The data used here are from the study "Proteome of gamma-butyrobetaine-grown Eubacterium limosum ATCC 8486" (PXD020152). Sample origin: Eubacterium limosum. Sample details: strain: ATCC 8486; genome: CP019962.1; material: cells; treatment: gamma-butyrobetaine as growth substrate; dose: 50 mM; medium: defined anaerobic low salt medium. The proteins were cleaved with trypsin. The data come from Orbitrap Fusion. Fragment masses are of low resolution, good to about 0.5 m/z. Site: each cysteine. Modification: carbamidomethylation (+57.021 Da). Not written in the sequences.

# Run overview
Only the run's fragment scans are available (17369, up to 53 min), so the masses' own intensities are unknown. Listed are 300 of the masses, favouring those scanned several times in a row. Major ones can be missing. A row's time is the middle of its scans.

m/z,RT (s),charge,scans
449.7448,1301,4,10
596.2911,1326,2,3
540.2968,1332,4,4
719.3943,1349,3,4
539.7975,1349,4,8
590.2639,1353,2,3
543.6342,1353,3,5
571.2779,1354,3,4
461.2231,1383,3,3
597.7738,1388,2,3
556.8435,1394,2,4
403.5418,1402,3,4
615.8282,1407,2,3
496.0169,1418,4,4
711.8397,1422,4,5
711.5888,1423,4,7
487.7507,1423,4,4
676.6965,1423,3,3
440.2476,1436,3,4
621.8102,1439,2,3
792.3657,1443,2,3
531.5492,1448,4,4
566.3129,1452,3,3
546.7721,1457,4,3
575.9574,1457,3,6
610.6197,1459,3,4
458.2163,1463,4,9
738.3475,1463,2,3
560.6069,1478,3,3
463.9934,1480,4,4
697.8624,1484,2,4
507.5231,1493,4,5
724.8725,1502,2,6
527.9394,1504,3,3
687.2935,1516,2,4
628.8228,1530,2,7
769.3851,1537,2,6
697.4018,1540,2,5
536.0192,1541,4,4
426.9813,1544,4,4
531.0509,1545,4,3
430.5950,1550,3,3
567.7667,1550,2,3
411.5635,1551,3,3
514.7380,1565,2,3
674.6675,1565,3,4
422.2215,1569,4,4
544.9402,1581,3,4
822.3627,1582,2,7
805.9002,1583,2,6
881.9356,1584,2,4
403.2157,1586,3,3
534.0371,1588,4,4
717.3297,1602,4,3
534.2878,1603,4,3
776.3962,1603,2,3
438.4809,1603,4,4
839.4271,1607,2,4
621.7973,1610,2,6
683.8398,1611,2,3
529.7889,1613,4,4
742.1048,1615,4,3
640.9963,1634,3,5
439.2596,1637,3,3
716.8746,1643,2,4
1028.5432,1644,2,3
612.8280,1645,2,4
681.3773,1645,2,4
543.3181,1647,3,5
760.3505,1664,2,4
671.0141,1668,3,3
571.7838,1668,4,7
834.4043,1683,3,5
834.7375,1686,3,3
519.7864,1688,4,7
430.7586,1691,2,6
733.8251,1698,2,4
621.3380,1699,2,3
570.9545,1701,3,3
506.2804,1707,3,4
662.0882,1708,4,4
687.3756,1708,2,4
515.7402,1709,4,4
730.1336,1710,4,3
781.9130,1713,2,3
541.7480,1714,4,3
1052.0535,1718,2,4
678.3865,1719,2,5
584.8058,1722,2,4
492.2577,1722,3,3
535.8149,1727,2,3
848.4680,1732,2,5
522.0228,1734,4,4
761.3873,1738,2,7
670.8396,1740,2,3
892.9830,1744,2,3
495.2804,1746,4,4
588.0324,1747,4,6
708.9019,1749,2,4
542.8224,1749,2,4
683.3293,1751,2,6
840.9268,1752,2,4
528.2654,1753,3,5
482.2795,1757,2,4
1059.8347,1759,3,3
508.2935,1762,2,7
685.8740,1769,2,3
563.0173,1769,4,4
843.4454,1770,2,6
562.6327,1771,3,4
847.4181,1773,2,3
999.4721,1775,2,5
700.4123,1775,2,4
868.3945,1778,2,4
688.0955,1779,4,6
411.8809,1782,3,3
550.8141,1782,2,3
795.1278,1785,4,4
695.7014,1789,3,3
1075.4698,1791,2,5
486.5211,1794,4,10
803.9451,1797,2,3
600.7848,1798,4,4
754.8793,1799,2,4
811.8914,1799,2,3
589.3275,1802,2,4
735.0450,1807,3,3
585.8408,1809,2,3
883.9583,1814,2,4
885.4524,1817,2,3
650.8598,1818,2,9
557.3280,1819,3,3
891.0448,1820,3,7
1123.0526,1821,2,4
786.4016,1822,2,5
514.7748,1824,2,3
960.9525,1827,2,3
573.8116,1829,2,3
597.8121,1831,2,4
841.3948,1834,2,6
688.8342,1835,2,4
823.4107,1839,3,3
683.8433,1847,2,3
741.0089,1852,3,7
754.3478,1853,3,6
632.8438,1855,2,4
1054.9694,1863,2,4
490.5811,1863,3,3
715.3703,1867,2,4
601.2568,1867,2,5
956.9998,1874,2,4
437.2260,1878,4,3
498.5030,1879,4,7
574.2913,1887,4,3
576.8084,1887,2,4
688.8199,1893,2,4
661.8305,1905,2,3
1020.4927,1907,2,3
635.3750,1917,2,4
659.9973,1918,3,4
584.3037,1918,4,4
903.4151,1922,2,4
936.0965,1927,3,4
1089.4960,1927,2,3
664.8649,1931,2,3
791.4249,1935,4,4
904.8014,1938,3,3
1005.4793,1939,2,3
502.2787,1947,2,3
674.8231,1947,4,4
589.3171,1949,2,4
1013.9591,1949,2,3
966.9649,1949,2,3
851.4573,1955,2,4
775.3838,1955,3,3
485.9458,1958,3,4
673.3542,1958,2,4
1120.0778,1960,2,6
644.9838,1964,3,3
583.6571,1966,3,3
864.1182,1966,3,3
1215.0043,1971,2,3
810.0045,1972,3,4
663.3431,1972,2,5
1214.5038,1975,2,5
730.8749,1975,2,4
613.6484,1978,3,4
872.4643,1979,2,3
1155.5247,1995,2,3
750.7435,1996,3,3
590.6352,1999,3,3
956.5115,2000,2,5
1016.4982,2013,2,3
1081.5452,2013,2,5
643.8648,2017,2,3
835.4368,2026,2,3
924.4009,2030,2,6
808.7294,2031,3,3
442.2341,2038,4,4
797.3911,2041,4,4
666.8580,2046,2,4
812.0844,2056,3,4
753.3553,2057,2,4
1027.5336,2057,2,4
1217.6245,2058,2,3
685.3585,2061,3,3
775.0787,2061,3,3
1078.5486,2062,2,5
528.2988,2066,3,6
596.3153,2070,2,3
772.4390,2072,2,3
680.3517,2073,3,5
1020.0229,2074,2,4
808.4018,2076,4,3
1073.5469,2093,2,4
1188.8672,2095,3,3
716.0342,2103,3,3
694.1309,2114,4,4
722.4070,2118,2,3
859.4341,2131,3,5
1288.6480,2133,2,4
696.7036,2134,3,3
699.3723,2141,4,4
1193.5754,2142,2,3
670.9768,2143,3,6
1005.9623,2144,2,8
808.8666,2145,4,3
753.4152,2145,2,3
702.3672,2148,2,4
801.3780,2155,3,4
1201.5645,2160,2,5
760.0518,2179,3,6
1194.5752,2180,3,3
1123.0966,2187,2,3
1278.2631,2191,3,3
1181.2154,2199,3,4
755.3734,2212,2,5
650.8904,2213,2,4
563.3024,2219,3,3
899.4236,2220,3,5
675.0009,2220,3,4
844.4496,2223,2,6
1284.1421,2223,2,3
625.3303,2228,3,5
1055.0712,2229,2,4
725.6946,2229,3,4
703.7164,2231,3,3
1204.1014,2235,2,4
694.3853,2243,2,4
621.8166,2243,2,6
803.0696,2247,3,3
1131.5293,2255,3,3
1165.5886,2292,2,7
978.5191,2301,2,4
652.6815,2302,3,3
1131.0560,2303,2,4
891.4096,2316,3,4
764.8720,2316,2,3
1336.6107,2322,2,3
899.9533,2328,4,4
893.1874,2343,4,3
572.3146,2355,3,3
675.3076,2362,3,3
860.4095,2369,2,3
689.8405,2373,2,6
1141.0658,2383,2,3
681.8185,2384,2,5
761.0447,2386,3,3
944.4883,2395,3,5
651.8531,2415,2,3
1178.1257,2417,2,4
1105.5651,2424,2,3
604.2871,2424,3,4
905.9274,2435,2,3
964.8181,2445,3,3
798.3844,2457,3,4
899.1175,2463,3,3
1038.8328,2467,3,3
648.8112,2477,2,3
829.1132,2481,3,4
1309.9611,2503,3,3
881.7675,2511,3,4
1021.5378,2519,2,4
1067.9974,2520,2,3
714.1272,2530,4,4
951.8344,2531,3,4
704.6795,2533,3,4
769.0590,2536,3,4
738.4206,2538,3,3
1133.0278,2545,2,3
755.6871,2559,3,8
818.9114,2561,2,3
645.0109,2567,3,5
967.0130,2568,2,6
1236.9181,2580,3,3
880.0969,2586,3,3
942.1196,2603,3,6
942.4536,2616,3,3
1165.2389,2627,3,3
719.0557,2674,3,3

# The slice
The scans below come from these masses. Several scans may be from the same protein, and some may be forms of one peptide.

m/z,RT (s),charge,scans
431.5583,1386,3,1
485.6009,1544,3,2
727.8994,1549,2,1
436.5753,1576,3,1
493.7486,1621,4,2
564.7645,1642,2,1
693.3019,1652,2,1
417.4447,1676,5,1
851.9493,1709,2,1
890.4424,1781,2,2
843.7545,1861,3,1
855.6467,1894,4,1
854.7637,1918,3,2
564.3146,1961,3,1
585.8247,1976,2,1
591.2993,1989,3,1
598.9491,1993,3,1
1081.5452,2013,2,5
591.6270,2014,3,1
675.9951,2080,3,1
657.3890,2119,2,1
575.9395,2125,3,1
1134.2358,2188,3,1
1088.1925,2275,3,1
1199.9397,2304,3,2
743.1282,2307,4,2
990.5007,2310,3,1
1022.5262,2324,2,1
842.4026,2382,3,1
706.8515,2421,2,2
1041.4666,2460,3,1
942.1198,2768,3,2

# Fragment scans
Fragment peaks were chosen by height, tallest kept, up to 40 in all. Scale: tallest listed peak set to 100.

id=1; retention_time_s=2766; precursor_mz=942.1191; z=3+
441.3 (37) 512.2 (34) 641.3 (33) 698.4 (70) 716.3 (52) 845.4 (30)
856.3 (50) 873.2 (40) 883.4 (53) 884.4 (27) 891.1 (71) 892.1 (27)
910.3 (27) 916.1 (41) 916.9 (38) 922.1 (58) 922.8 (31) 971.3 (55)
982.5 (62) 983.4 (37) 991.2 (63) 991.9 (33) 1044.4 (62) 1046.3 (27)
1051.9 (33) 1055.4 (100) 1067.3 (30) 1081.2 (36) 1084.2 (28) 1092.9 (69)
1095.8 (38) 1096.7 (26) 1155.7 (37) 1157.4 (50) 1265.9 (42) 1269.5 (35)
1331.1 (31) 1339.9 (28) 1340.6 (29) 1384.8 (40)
Peak annotations: no ion series assigned
Best hit: no confident match

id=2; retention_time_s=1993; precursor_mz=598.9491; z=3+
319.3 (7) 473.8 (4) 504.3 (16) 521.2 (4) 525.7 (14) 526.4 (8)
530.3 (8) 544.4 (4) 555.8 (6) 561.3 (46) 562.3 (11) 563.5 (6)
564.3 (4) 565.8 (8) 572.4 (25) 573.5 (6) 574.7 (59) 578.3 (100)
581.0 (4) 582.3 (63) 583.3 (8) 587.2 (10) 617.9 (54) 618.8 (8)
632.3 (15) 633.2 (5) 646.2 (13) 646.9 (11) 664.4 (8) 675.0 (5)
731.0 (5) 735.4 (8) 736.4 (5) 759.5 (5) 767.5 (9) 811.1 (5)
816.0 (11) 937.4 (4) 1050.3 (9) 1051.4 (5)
Peak annotations:
y5 504.3
b9 2+ 525.7
y6 561.3
y6 iso1 562.3
b10 2+ 582.3
b11 2+ 617.9
y7 632.3
y7 iso1 633.2
b12 2+ 646.2
b13 2+ 675.0
b6 735.4
b6 iso1 736.4
b15 2+ 767.5
b16 2+ 811.1
b8 937.4
b9 1050.3
b9 iso1 1051.4
Best hit: MNTECVAMLLAGGQGSR (prob. 0.90)
Protein: Glucose-1-phosphate adenylyltransferase (glgC, A0AAC9QTF4)

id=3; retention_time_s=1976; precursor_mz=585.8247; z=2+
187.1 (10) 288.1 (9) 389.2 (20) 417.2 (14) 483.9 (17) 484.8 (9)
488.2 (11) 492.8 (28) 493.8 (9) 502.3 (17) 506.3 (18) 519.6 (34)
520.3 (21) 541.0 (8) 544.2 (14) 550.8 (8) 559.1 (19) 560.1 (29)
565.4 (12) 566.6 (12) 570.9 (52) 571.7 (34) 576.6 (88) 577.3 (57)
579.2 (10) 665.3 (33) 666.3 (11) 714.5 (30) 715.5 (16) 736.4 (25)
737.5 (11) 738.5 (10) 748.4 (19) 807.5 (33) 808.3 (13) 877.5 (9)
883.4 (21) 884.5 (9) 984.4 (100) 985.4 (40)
Peak annotations:
b2 187.1
b3 288.1
y3 389.2
b4-H2O 417.2
y8-H2O 2+ 483.9
b5-H2O 488.2
y8 2+ 492.8
y4 502.3
b5 506.3
p-H2O 2+ 576.6
y5 665.3
y5 iso1 666.3
y6 736.4
y6 iso1 737.5
b8-H2O 877.5
y7 883.4
y7 iso1 884.5
y8 984.4
y8 iso1 985.4
Best hit: SVTFAYLIEK (prob. 0.99)
Protein: RNase adapter RapZ (rapZ, A0AAC9QVF3)

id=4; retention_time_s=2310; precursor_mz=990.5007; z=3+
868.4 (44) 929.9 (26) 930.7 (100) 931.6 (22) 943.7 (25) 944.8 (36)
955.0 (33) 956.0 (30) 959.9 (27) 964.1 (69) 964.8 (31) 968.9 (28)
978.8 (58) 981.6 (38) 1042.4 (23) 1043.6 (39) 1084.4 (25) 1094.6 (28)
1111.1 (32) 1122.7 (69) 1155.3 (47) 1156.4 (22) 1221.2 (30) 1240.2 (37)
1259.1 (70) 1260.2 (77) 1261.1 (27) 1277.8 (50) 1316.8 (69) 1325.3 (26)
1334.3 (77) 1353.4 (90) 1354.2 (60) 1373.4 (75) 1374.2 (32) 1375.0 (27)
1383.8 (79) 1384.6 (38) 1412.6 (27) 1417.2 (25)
Peak annotations:
y8 868.4
b17-NH3 2+ or b17-H2O 2+ 929.9
y18 2+ 964.8
y9 981.6
b9 1042.4
y10 1094.6
y21 2+ 1122.7
b22 2+ 1221.2
y23 2+ 1260.2
b23 2+ 1277.8
y24 2+ 1316.8
b24-H2O 2+ 1325.3
b24 2+ 1334.3
y25 2+ 1373.4
b25 2+ 1383.8
b26 2+ 1412.6
Best hit: HSLICDGCVIFGSVENSIISHDIIVGK (prob. 0.99)
Protein: Glucose-1-phosphate adenylyltransferase (glgC, A0AAC9QTF4)

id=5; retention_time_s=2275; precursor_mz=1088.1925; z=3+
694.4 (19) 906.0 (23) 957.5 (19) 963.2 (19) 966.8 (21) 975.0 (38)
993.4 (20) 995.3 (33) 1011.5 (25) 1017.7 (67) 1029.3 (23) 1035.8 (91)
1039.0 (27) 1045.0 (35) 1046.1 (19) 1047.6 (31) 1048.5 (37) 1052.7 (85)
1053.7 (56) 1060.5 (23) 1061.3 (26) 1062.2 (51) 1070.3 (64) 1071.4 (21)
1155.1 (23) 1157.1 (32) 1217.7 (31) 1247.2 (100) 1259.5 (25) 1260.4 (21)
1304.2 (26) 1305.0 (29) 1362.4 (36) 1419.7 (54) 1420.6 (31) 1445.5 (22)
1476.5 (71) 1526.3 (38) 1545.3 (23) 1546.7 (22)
Peak annotations:
y6 694.4
y15 2+ 906.0
b19-H2O 2+ 993.4
y8 995.3
y27 3+ 1017.7
y18 2+ 1070.3
y22 2+ 1247.2
y10 1259.5
y10 iso1 1260.4
y23 2+ 1305.0
y24 2+ 1362.4
y25 2+ 1419.7
y12 1445.5
y26 2+ 1476.5
Best hit: IVVLDDDPTGVQTVHDISVYTDWSVDSMR (prob. 0.90)
Protein: Four-carbon acid sugar kinase family protein (PTZ04_01555, A0ABT5UJ49)

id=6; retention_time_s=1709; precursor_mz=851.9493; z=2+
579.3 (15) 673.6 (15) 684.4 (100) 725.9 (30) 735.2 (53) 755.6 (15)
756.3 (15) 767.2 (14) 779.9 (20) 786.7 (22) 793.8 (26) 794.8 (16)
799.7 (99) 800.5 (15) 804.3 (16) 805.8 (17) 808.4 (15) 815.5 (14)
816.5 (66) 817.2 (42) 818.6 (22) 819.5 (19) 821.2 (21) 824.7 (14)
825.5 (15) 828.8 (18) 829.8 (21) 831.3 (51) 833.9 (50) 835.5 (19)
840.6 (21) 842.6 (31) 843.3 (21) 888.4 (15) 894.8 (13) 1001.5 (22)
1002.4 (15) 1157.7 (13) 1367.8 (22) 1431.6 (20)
Peak annotations:
y10 2+ 579.3
y12 2+ or b7-H2O 684.4
y13 2+ 735.2
b8 815.5
p-H2O 2+ 842.6
y7 888.4
y8 1001.5
y8 iso1 1002.4
y10 1157.7
y12 1367.8
b13 1431.6
Best hit: YATPIGVIQTSHYPR (prob. 0.90)
Protein: FAD-binding oxidoreductase (B2M23_09225, A0AAC9W3A1)

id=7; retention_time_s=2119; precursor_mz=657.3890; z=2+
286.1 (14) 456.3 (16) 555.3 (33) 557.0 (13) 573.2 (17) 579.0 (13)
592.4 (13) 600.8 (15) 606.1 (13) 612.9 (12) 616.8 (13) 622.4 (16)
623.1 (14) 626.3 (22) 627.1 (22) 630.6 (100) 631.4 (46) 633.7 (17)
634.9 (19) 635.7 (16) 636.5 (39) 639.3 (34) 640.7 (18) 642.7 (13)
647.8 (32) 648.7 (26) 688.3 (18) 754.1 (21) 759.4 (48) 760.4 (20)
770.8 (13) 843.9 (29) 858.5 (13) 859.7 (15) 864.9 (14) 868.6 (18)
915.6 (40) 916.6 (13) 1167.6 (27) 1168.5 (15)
Peak annotations: no ion series assigned
Best hit: no reliable match

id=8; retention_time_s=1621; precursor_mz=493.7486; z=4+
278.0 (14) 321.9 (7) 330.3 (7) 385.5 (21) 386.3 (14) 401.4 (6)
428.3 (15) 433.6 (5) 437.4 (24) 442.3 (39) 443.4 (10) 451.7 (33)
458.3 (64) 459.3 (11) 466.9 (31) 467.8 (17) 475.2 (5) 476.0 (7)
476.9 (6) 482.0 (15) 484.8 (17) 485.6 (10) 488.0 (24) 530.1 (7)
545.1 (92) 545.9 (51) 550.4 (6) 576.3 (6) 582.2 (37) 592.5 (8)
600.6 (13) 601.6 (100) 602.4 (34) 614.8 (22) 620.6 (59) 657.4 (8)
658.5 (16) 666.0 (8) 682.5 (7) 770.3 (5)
Peak annotations:
b5 2+ 321.9
y7 2+ 437.4
b7 2+ 442.3
y13 3+ 530.1
y9 2+ 545.1
b9 2+ 550.4
y14 3+ 582.2
y15 3+ 620.6
y11 2+ 666.0
b6 770.3
Best hit: LDRPCQLSETHLEAFR (prob. 0.99)
Protein: FAD-binding oxidoreductase (B2M23_09225, A0AAC9W3A1)

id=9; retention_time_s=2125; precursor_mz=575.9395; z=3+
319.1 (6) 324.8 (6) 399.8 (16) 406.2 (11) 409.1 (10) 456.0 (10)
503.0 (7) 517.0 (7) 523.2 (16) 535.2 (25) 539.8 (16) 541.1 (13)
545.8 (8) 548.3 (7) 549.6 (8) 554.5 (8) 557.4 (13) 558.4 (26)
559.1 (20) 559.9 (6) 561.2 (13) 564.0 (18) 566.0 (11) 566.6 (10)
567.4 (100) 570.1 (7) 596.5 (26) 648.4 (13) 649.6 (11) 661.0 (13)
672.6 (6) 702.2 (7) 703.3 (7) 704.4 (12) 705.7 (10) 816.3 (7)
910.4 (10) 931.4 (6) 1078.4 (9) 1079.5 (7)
Peak annotations: no ion series assigned
Best hit: no confident match

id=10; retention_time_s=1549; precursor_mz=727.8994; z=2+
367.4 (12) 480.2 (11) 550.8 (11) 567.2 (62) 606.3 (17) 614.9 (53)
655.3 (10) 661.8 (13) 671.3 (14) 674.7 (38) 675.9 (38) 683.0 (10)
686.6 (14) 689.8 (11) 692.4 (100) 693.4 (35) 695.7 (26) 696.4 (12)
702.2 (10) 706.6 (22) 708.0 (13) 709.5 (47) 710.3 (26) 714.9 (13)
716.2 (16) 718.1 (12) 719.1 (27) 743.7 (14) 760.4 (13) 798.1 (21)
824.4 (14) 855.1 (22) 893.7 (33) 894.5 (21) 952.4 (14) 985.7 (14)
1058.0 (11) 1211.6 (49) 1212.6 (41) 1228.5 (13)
Peak annotations:
y5 567.2
y10 2+ 614.9
y11 2+ 671.3
p-H2O 2+ 719.1
b6 760.4
y7 824.4
y8 952.4
b10 1211.6
b10 iso1 1212.6
y10 1228.5
Best hit: ILEFQEKPPEPK (prob. 0.99)
Protein: Glucose-1-phosphate adenylyltransferase (glgC, A0AAC9QTF4)

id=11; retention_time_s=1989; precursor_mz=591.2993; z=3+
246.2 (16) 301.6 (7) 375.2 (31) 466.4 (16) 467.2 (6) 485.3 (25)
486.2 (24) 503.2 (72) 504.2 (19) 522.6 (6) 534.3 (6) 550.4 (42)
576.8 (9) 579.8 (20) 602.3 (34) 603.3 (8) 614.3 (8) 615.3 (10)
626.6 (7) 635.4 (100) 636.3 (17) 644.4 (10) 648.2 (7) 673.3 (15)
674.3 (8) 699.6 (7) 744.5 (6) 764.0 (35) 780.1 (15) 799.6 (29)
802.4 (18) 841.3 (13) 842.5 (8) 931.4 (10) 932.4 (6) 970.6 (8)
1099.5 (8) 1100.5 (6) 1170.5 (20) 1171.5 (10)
Peak annotations:
y2 246.2
y5 2+ 301.6
y3 375.2
y8 2+ 466.4
b5 485.3
y4 503.2
y4 iso1 504.2
y9 2+ 522.6
b10 2+ 550.4
b11-H2O 2+ 576.8
y10 2+ 579.8
y5 602.3
y5 iso1 603.3
b6 614.3
b12 2+ 635.4
y11 2+ 644.4
y6 673.3
y6 iso1 674.3
b13 2+ 699.6
y13 2+ 744.5
b14 2+ 764.0
y14 2+ 780.1
b15 2+ 799.6
y7 802.4
b8 841.3
b8 iso1 842.5
y8 931.4
y8 iso1 932.4
b9 970.6
b10 1099.5
b10 iso1 1100.5
b11 1170.5
b11 iso1 1171.5
Best hit: VNATVENIEEAVQEAR (prob. 0.99)
Protein: Uncharacterized protein (B2M23_13120, A0AAC9W404)

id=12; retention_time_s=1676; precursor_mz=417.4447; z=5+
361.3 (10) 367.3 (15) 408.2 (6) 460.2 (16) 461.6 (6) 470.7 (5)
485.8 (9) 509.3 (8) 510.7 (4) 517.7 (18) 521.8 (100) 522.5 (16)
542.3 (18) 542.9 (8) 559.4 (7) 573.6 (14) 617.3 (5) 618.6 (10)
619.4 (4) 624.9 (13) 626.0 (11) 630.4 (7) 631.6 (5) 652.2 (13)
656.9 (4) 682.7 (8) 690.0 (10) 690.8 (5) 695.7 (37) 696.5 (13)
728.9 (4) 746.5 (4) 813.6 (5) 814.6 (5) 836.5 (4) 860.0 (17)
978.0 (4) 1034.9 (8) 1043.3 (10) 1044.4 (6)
Peak annotations: no ion series assigned
Best hit: none found

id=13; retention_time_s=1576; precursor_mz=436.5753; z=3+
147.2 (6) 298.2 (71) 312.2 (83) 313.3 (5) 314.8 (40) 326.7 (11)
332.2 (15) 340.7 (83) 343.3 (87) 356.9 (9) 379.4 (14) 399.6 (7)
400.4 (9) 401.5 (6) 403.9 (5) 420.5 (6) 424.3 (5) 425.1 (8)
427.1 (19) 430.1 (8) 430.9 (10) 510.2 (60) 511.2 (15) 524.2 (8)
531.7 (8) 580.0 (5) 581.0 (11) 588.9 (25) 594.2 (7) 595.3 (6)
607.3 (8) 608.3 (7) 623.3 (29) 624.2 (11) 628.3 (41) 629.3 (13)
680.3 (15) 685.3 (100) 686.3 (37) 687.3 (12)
Peak annotations:
y1 147.2
b5 2+ 312.2
y6 2+ 314.8
b6 2+ 340.7
y7 2+ 343.3
y8 2+ 399.6
p-H2O 3+ 430.9
b4 510.2
b4 iso1 511.2
b10 2+ 531.7
b5 623.3
b5 iso1 624.2
y6 628.3
y6 iso1 629.3
b6 680.3
y7 685.3
y7 iso1 686.3
Best hit: HPQFIGPDAVVK (prob. 0.90)
Protein: Glucose-1-phosphate adenylyltransferase (glgC, A0AAC9QTF4)

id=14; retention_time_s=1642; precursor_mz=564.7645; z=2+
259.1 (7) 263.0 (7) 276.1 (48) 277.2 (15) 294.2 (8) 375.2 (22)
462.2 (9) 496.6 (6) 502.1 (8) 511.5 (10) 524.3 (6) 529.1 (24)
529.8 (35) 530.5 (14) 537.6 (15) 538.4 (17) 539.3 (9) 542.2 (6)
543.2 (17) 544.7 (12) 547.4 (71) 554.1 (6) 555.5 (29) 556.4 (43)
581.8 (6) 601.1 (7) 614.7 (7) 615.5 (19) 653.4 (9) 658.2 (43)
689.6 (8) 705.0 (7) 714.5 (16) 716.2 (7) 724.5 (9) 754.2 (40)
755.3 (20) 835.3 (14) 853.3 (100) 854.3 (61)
Peak annotations:
b2-NH3 259.1
b2 276.1
y2 294.2
b3 375.2
y6 754.2
y6 iso1 755.3
b7 835.3
y7 853.3
y7 iso1 854.3
Best hit: FQVTDEDFK (prob. 0.99)
Protein: FAD-binding oxidoreductase (B2M23_09225, A0AAC9W3A1)

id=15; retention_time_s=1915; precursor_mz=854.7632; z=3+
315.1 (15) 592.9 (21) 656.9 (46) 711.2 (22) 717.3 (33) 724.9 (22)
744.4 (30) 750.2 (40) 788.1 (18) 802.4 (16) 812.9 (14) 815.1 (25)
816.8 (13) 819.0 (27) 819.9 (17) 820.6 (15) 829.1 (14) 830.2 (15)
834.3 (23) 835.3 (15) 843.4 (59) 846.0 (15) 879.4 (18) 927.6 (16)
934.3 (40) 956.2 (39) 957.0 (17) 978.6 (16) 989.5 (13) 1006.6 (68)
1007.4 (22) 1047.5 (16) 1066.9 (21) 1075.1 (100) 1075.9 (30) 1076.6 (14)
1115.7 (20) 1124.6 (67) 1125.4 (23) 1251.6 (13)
Peak annotations:
b3 315.1
y10 2+ 592.9
y12 2+ 656.9
y20 3+ 717.3
y21 3+ 750.2
y22 3+ 788.1
b16 2+ 815.1
y23 3+ 816.8
b17 2+ 879.4
y17 2+ or b18-H2O 2+ 927.6
y8 934.3
y18 2+ 956.2
a10 978.6
b10-NH3 989.5
b10 or y19 2+ 1006.6
y9 1047.5
y20 2+ 1075.1
y21-H2O 2+ 1115.7
y21 2+ 1124.6
Best hit: NSIVHTGAIIEDGAHLENCIVGSR (prob. 0.90)
Protein: Glucose-1-phosphate adenylyltransferase (glgC, A0AAC9QTF4)

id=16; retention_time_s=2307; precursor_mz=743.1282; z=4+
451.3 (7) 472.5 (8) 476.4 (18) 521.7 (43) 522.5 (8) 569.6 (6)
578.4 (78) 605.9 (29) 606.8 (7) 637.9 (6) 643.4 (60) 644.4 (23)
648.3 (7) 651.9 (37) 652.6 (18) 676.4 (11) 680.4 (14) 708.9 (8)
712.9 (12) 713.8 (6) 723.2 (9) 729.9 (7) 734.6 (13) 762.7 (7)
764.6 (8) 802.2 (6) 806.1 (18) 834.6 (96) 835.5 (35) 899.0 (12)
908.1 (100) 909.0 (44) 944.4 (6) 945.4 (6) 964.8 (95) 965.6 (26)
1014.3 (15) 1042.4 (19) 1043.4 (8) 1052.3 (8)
Peak annotations:
b4 451.3
b8 2+ 472.5
b9 2+ 521.7
b10 2+ 578.4
y17 3+ 605.9
y18 3+ 643.4
y12 2+ 648.3
b11 2+ 651.9
y19 3+ 676.4
b12 2+ 680.4
y13 2+ 712.9
y20 3+ 729.9
y14 2+ 762.7
y15 2+ 806.1
y16 2+ 834.6
y17-H2O 2+ 899.0
y17 2+ 908.1
y18 2+ 964.8
y19 2+ 1014.3
b9 1042.4
b9 iso1 1043.4
Best hit: HSLICDGCVIFGSVENSIISHDIIVGK (prob. 0.90)
Protein: Glucose-1-phosphate adenylyltransferase (glgC, A0AAC9QTF4)

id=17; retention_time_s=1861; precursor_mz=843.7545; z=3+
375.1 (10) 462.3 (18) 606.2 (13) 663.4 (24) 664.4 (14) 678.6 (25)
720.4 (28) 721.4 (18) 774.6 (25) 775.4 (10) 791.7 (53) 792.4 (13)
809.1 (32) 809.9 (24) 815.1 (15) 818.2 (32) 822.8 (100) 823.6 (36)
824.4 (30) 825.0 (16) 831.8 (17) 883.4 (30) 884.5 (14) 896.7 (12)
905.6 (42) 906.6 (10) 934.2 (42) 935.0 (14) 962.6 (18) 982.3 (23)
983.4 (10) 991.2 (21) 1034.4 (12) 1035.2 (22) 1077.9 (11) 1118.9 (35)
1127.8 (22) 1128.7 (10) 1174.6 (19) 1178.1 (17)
Peak annotations:
y3 375.1
y4 462.3
y6 606.2
y7 663.4
y13 2+ 678.6
y8 720.4
b13 2+ 774.6
b14-H2O 2+ 815.1
b14 2+ 824.4
y9 883.4
y9 iso1 884.5
b15 2+ 905.6
b16 2+ 934.2
b17 2+ 962.6
b18 2+ 991.2
b19 2+ 1034.4
b20 2+ 1077.9
b21 2+ 1127.8
b10 1174.6
b22 2+ 1178.1
Best hit: IVAYCTEHSIPLYVYGGGSSVTR (prob. 0.99)
Protein: FAD-binding oxidoreductase (B2M23_09225, A0AAC9W3A1)

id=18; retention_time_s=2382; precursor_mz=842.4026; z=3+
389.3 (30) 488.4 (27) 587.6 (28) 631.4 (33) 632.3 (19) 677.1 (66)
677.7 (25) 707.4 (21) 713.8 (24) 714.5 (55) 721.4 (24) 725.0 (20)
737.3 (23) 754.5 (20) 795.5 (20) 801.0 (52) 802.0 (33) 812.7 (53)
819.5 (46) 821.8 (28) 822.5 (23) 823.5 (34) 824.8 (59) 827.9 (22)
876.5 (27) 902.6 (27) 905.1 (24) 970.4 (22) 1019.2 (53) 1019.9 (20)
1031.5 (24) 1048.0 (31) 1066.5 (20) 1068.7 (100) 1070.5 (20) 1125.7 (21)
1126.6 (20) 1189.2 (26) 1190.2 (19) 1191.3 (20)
Peak annotations:
y3 389.3
y4 488.4
y5 587.6
y7 902.6
b16 2+ 905.1
b18 2+ 1019.2
y8 1031.5
b19 2+ 1068.7
Best hit: AQGHNVEIEEVDDGEWEVVIEK with an M+1 precursor (prob. 0.85)
Protein: Response regulator SirA (B2M23_03320, A0AAC9QRZ5)

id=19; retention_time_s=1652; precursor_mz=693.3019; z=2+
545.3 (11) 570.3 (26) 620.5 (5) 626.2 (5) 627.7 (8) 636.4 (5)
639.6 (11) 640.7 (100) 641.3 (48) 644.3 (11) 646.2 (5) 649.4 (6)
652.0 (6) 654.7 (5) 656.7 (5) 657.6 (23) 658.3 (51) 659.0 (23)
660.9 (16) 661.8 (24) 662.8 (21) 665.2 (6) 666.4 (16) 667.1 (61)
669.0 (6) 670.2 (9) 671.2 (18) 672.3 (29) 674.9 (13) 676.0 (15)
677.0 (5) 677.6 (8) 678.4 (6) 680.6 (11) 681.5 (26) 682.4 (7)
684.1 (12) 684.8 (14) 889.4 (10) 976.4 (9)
Peak annotations:
y4 545.3
y9 2+ 570.3
y5 644.3
p-H2O 2+ 684.1
y7 889.4
y8 976.4
Best hit: MDYSNMVNFHK (prob. 0.90)
Protein: Glucose-1-phosphate adenylyltransferase (glgC, A0AAC9QTF4)

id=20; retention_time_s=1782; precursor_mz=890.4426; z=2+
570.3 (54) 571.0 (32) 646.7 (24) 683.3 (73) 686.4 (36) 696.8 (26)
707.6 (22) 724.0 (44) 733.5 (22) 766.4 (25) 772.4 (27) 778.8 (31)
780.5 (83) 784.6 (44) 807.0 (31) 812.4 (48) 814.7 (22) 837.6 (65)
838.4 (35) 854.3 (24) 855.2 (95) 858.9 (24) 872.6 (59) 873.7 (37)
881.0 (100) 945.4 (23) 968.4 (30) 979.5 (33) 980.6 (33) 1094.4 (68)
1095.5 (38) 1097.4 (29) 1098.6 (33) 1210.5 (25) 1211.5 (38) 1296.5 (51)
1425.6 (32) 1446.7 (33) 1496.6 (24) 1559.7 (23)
Peak annotations:
y5 570.3
y6 683.3
b7 686.4
b14 2+ 724.0
a8 772.4
b15 2+ 780.5
y15 2+ 784.6
y7 812.4
b10 968.4
y10 1094.4
y10 iso1 1095.5
b11 1097.4
b12 1210.5
y12 1296.5
y13 1425.6
b14 1446.7
y14 1496.6
b15 1559.7
Best hit: LVAAESDNPAEIHVLN(deam)S (prob. 0.95)
Protein: Glucose-1-phosphate adenylyltransferase (glgC, A0AAC9QTF4)

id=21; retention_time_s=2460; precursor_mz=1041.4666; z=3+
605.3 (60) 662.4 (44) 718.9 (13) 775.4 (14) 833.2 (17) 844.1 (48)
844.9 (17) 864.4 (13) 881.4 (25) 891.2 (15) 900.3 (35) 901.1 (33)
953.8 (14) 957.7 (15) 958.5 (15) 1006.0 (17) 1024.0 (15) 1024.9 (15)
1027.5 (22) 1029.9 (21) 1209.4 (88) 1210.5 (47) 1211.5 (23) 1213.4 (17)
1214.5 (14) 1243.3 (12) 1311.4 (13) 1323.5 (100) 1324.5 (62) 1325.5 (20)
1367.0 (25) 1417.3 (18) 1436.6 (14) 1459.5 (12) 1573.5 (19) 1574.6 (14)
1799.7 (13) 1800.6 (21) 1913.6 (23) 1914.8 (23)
Peak annotations:
y10 2+ 605.3
y11 2+ 662.4
y12 2+ 718.9
y13 2+ 775.4
y14 2+ 833.2
b15 2+ 844.1
b8 864.4
y7 881.4
b16 2+ 900.3
b17 2+ 957.7
b18 2+ 1006.0
b9 1027.5
y10 1209.4
y10 iso1 1210.5
b11 1213.4
b11 iso1 1214.5
y11 1323.5
y11 iso1 1324.5
b25 2+ or y24-H2O 2+ 1417.3
y12 1436.6
b14 1573.5
b14 iso1 1574.6
b16 1799.7
b17 1913.6
b17 iso1 1914.8
Best hit: DVGTIQSYYDANMDLLNPACDFDLTDR (prob. 0.90)
Protein: Glucose-1-phosphate adenylyltransferase (glgC, A0AAC9QTF4)

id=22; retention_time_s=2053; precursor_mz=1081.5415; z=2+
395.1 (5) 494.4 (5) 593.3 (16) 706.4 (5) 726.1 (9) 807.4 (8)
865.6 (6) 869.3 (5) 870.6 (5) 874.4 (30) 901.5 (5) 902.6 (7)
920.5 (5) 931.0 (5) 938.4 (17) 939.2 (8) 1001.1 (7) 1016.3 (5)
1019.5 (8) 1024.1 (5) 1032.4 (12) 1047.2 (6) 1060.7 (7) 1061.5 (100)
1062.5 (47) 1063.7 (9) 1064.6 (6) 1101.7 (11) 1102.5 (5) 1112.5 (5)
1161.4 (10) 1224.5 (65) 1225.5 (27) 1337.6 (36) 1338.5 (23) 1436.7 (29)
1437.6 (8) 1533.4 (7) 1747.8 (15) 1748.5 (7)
Peak annotations:
b5-H2O 494.4
b8-H2O 807.4
y15-H2O 2+ 865.6
y15 2+ 874.4
b9-H2O 920.5
y16 2+ 931.0
b9 938.4
b9 iso1 939.2
y18 2+ 1032.4
y9 1061.5
y9 iso1 1062.5
b10 1101.7
b10 iso1 1102.5
y10 1224.5
y10 iso1 1225.5
y11 1337.6
y11 iso1 1338.5
y12 1436.7
y12 iso1 1437.6
y15 1747.8
Best hit: VDSLPDVVLYPSETEEIEK (prob. 0.90)
Protein: FAD-binding oxidoreductase (B2M23_09225, A0AAC9W3A1)

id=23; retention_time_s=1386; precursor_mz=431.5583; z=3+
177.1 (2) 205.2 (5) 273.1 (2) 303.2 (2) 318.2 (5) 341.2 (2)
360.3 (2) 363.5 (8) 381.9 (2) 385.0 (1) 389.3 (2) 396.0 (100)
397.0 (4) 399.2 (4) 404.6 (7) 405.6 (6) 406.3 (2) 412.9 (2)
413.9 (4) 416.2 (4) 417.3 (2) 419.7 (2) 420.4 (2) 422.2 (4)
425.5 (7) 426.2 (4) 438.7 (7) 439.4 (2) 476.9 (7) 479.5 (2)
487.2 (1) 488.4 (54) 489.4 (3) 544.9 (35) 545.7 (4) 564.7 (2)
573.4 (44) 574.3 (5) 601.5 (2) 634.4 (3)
Peak annotations:
b2 205.2
y2 303.2
b3 318.2
y9 3+ 363.5
y7 2+ 438.7
y8 2+ 488.4
y9 2+ 544.9
y10 2+ 573.4
Best hit: FGIVNTNDEKR (prob. 0.99)
Protein: Glucose-1-phosphate adenylyltransferase (glgC, A0AAC9QTF4)

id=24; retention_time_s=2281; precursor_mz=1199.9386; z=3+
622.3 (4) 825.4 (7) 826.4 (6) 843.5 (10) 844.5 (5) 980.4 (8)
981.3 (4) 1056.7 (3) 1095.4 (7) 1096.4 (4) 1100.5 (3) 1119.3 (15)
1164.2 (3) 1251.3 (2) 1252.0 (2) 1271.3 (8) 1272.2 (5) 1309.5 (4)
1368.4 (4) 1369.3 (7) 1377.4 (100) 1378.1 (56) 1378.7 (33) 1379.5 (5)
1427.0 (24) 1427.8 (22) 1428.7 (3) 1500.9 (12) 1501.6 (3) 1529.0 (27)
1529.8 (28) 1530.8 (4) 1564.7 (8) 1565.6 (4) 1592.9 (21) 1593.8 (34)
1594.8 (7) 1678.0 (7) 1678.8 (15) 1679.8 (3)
Peak annotations: no ion series assigned
Best hit: unidentified

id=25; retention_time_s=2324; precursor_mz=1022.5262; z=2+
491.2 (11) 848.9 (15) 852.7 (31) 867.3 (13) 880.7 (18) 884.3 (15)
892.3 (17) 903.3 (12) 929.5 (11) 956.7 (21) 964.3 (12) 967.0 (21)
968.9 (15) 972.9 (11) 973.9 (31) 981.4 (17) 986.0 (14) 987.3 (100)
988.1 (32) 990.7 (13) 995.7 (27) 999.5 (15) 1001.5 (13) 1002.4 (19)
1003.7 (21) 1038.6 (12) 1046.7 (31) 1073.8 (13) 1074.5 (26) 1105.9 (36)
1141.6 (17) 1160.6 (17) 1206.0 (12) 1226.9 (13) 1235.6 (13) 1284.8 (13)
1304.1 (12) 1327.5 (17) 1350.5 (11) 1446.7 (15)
Peak annotations:
b9 884.3
y8 903.3
y18 2+ 929.5
y19 2+ 987.3
y9 1002.4
y10 1073.8
b12 1141.6
y11 1160.6
Best hit: ADVAEIGDLSAVTADIENLK (prob. 0.90)
Protein: Tail spike domain-containing protein (B2M23_11390, A0AAC9QYC9)

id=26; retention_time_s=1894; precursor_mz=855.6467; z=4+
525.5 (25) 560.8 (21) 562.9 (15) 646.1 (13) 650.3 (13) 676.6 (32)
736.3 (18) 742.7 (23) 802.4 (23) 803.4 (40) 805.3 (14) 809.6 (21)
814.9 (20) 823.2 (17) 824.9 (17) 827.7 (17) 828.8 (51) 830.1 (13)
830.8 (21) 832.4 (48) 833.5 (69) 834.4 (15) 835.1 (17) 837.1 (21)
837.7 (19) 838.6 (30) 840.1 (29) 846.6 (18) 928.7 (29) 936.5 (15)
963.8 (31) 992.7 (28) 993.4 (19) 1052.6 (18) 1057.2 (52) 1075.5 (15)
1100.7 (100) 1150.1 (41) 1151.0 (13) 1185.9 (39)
Peak annotations:
b10 2+ 525.5
b11 2+ 560.8
y11 2+ 650.3
b7 736.3
b8-H2O 805.3
b8 823.2
y23 3+ 828.8
y16 2+ 928.7
b9 936.5
y17 2+ 963.8
y18 2+ 992.7
y19 2+ 1057.2
y20 2+ 1100.7
y21 2+ 1150.1
y22 2+ 1185.9
Best hit: HEAPADDSILAVSEGAENILSDDKGENNHENK with an M+1 precursor (prob. 0.90)
Protein: Phosphate-starvation-inducible PsiE family protein (B2M23_18295, A0AAC9W4P2)

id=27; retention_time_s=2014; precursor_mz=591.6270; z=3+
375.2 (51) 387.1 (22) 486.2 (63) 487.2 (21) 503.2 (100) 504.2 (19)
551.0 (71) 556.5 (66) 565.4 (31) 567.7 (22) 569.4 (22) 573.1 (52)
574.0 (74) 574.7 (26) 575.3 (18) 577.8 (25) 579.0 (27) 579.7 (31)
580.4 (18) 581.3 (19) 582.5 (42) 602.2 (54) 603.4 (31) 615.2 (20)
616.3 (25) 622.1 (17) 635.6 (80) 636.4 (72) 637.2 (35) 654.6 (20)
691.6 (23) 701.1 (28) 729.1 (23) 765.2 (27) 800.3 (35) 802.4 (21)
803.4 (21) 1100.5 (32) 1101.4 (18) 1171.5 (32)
Relative to scan 11, this peptide measures about 0.98 Da heavier. Recurring here: that scan's b12 2+, y3, y4, y5, y7 and y10 2+.
Peak annotations:
y3 375.2
b4 387.1
b5 or b9 2+ 486.2
y4 503.2
y4 iso1 504.2
b10 2+ 551.0
y10 2+ 579.7
y5 602.2
b6 615.2
b12 2+ 635.6
b15 2+ 800.3
y7 802.4
b10 1100.5
b10 iso1 1101.4
b11 1171.5
Best hit: VN(deam)ATVENIEEAVQEAR (prob. 0.85); VNATVEN(deam)IEEAVQEAR (prob. 0.05)
Same sequence; the site is what is uncertain.
Protein: Uncharacterized protein (B2M23_13120, A0AAC9W404)

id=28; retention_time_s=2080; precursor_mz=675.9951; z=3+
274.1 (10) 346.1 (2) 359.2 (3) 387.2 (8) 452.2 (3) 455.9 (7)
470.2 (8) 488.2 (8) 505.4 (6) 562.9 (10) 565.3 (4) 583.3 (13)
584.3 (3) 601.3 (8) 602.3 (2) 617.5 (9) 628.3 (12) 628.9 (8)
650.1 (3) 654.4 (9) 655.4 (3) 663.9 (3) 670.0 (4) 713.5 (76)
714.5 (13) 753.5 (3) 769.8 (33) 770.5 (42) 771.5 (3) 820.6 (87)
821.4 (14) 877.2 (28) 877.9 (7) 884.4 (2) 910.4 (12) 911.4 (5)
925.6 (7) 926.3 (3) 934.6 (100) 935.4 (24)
Peak annotations:
b3 274.1
a4 359.2
b4 387.2
y7 2+ 455.9
b5-H2O 470.2
b5 488.2
y8 2+ 505.4
y9 2+ 562.9
b6-H2O 583.3
b6-H2O iso1 584.3
b6 601.3
b6 iso1 602.3
y10 2+ 628.3
b7-H2O 654.4
b7-H2O iso1 655.4
y12 2+ 713.5
b8-H2O 753.5
y13 2+ 769.8
y14 2+ 820.6
y15 2+ 877.2
b9-H2O 884.4
y7 910.4
y7 iso1 911.4
y16 2+ 934.6
Best hit: SADLTIAVMDVPWDEAHR (prob. 0.99)
Protein: Glucose-1-phosphate adenylyltransferase (glgC, A0AAC9QTF4)

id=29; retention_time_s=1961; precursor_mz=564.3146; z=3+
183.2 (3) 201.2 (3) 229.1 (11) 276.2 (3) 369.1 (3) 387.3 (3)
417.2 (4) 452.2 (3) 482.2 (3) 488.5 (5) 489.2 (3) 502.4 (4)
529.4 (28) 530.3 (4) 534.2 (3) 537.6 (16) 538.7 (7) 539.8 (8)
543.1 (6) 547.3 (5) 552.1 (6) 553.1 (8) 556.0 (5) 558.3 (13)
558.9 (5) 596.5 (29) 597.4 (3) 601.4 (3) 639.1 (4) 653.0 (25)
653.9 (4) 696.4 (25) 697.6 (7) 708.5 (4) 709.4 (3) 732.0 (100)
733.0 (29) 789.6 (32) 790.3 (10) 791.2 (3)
Peak annotations:
a2 201.2
b2 229.1
y2 276.2
b4-H2O 369.1
b4 387.3
y8 2+ 489.2
y9 2+ 539.8
p-H2O 3+ 558.3
y10 2+ 596.5
y5 601.4
y11 2+ 653.0
y12 2+ or b7-H2O 696.4
b13 2+ 708.5
y13 2+ 732.0
y14 2+ 789.6
Best hit: LDASILTTFKPIDEK (prob. 0.99)
Protein: Four-carbon acid sugar kinase family protein (PTZ04_01555, A0ABT5UJ49)

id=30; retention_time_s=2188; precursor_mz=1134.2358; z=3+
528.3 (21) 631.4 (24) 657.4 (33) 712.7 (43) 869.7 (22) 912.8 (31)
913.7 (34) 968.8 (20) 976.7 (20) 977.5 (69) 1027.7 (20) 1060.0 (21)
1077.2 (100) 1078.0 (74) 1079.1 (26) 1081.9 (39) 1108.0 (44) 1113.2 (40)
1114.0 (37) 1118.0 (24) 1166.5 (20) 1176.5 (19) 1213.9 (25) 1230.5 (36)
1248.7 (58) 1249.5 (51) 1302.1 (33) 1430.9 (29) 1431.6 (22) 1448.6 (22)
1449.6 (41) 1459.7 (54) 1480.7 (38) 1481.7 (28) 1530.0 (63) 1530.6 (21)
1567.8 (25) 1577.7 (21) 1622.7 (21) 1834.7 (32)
Peak annotations:
y5 528.3
y6 657.4
y13 2+ 712.7
y17 2+ 869.7
y18 2+ 912.8
y21 2+ 1077.2
b11 1248.7
b11 iso1 1249.5
b13-H2O 1430.9
b13-NH3 1431.6
b13 1448.6
y14 1480.7
y14 iso1 1481.7
b29 2+ 1530.0
y15 1567.8
Best hit: VLSFNETDQTITVQSGISGPQLEDALENAPAR (prob. 0.90)
Protein: FAD-binding oxidoreductase (B2M23_09225, A0AAC9W3A1)

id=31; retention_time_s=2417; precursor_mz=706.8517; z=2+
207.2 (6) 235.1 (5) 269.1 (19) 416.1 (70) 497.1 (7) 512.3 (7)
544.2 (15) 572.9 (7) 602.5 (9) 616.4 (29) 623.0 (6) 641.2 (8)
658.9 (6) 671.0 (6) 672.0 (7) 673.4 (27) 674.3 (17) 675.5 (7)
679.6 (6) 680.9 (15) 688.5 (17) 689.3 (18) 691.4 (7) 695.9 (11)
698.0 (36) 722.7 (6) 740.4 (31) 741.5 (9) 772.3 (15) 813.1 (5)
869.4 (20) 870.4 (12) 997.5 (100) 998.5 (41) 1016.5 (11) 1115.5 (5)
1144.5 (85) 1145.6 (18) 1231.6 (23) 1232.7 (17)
Peak annotations:
y2 269.1
y3 416.1
b5 512.3
y5 544.2
b6 641.2
y6 673.4
p-H2O 2+ 698.0
b7 740.4
b7 iso1 741.5
y7 772.3
b8 869.4
b8 iso1 870.4
b10 997.5
b10 iso1 998.5
y9 1016.5
y10 1115.5
b11 1144.5
b11 iso1 1145.6
b12 1231.6
b12 iso1 1232.7
Best hit: IALVDEVEGAFSY (prob. 0.99)
Protein: ABC transporter permease (B2M23_00925, A0AAC9W1P0)

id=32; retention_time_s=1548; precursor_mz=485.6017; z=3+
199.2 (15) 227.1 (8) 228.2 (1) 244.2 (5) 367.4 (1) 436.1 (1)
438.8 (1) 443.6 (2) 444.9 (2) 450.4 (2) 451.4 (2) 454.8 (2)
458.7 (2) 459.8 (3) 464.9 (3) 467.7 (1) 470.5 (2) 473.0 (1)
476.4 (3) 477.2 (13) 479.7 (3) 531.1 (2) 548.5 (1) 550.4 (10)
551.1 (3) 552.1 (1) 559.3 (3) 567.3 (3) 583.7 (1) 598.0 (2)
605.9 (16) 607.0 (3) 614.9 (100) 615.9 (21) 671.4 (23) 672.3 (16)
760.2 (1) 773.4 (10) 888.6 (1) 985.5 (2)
Same neutral mass as scan 10, in a different charge state and at about the same time. Recurring here: scan 10's y5, y10 2+ and y11 2+.
Peak annotations:
a2 199.2
y2 244.2
b7 2+ 444.9
y4 470.5
y8 2+ 477.2
p-H2O 3+ 479.7
y9 2+ or y5-NH3 550.4
y5 567.3
y10-H2O 2+ 605.9
y10 2+ 614.9
y11 2+ 671.4
Best hit: ILEFQEKPPEPK (prob. 0.99)
Protein: Glucose-1-phosphate adenylyltransferase (glgC, A0AAC9QTF4)

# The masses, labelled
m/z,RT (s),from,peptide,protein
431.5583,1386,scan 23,FGIVNTNDEKR,glgC
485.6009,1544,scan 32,ILEFQEKPPEPK,glgC
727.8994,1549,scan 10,ILEFQEKPPEPK,glgC
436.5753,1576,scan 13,HPQFIGPDAVVK,glgC
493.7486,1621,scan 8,LDRPCQLSETHLEAFR,FAD-binding oxidoreductase (A0AAC9W3A1)
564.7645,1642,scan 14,FQVTDEDFK,FAD-binding oxidoreductase (A0AAC9W3A1)
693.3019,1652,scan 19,MDYSNMVNFHK,glgC
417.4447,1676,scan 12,unlabelled,-
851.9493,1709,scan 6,YATPIGVIQTSHYPR,FAD-binding oxidoreductase (A0AAC9W3A1)
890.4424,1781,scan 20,LVAAESDNPAEIHVLN(deam)S,glgC
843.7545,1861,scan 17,IVAYCTEHSIPLYVYGGGSSVTR,FAD-binding oxidoreductase (A0AAC9W3A1)
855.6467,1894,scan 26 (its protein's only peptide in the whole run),HEAPADDSILAVSEGAENILSDDKGENNHENK with an M+1 precursor,Phosphate-starvation-inducible PsiE family protein (A0AAC9W4P2) (rests on one peptide)
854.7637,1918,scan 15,NSIVHTGAIIEDGAHLENCIVGSR,glgC
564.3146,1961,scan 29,LDASILTTFKPIDEK,Four-carbon acid sugar kinase family protein (A0ABT5UJ49)
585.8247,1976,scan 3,SVTFAYLIEK,rapZ
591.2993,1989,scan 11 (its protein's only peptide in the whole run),VNATVENIEEAVQEAR,Uncharacterized protein (A0AAC9W404) (rests on one peptide)
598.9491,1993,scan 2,MNTECVAMLLAGGQGSR,glgC
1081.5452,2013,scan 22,VDSLPDVVLYPSETEEIEK,FAD-binding oxidoreductase (A0AAC9W3A1)
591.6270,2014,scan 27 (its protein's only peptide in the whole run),VN(deam)ATVENIEEAVQEAR (site uncertain),Uncharacterized protein (A0AAC9W404) (rests on one peptide)
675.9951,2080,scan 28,SADLTIAVMDVPWDEAHR,glgC
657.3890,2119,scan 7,unlabelled,-
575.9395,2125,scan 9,unlabelled,-
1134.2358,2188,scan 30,VLSFNETDQTITVQSGISGPQLEDALENAPAR,FAD-binding oxidoreductase (A0AAC9W3A1)
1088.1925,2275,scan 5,IVVLDDDPTGVQTVHDISVYTDWSVDSMR,Four-carbon acid sugar kinase family protein (A0ABT5UJ49)
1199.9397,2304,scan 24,unlabelled,-
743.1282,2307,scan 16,HSLICDGCVIFGSVENSIISHDIIVGK,glgC
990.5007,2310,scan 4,HSLICDGCVIFGSVENSIISHDIIVGK,glgC
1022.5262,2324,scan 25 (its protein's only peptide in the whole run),ADVAEIGDLSAVTADIENLK,Tail spike domain-containing protein (A0AAC9QYC9) (rests on one peptide)
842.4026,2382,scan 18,AQGHNVEIEEVDDGEWEVVIEK with an M+1 precursor,Response regulator SirA (A0AAC9QRZ5)
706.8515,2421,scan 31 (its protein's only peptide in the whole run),IALVDEVEGAFSY,ABC transporter permease (A0AAC9W1P0) (rests on one peptide)
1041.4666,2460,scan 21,DVGTIQSYYDANMDLLNPACDFDLTDR,glgC
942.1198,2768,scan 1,unlabelled,-

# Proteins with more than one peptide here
- Scans 2, 4, 10, 13, 15, 16, 19, 20, 21, 23, 28 and 32: 10 peptides of Glucose-1-phosphate adenylyltransferase (glgC, A0AAC9QTF4). These scans cover residues 2-18, 133-143, 146-186, 245-271, 283-321, 327-350 and 359-375 of its 375 residues.
- Scans 5 and 29: 2 peptides of Four-carbon acid sugar kinase family protein (PTZ04_01555, A0ABT5UJ49). These scans cover residues 5-19 and 36-64 of its 477 residues.
- Scans 6, 8, 14, 17, 22 and 30: 6 peptides of FAD-binding oxidoreductase (B2M23_09225, A0AAC9W3A1). These scans cover residues 50-58, 71-86, 121-162, 182-213 and 262-276 of its 580 residues.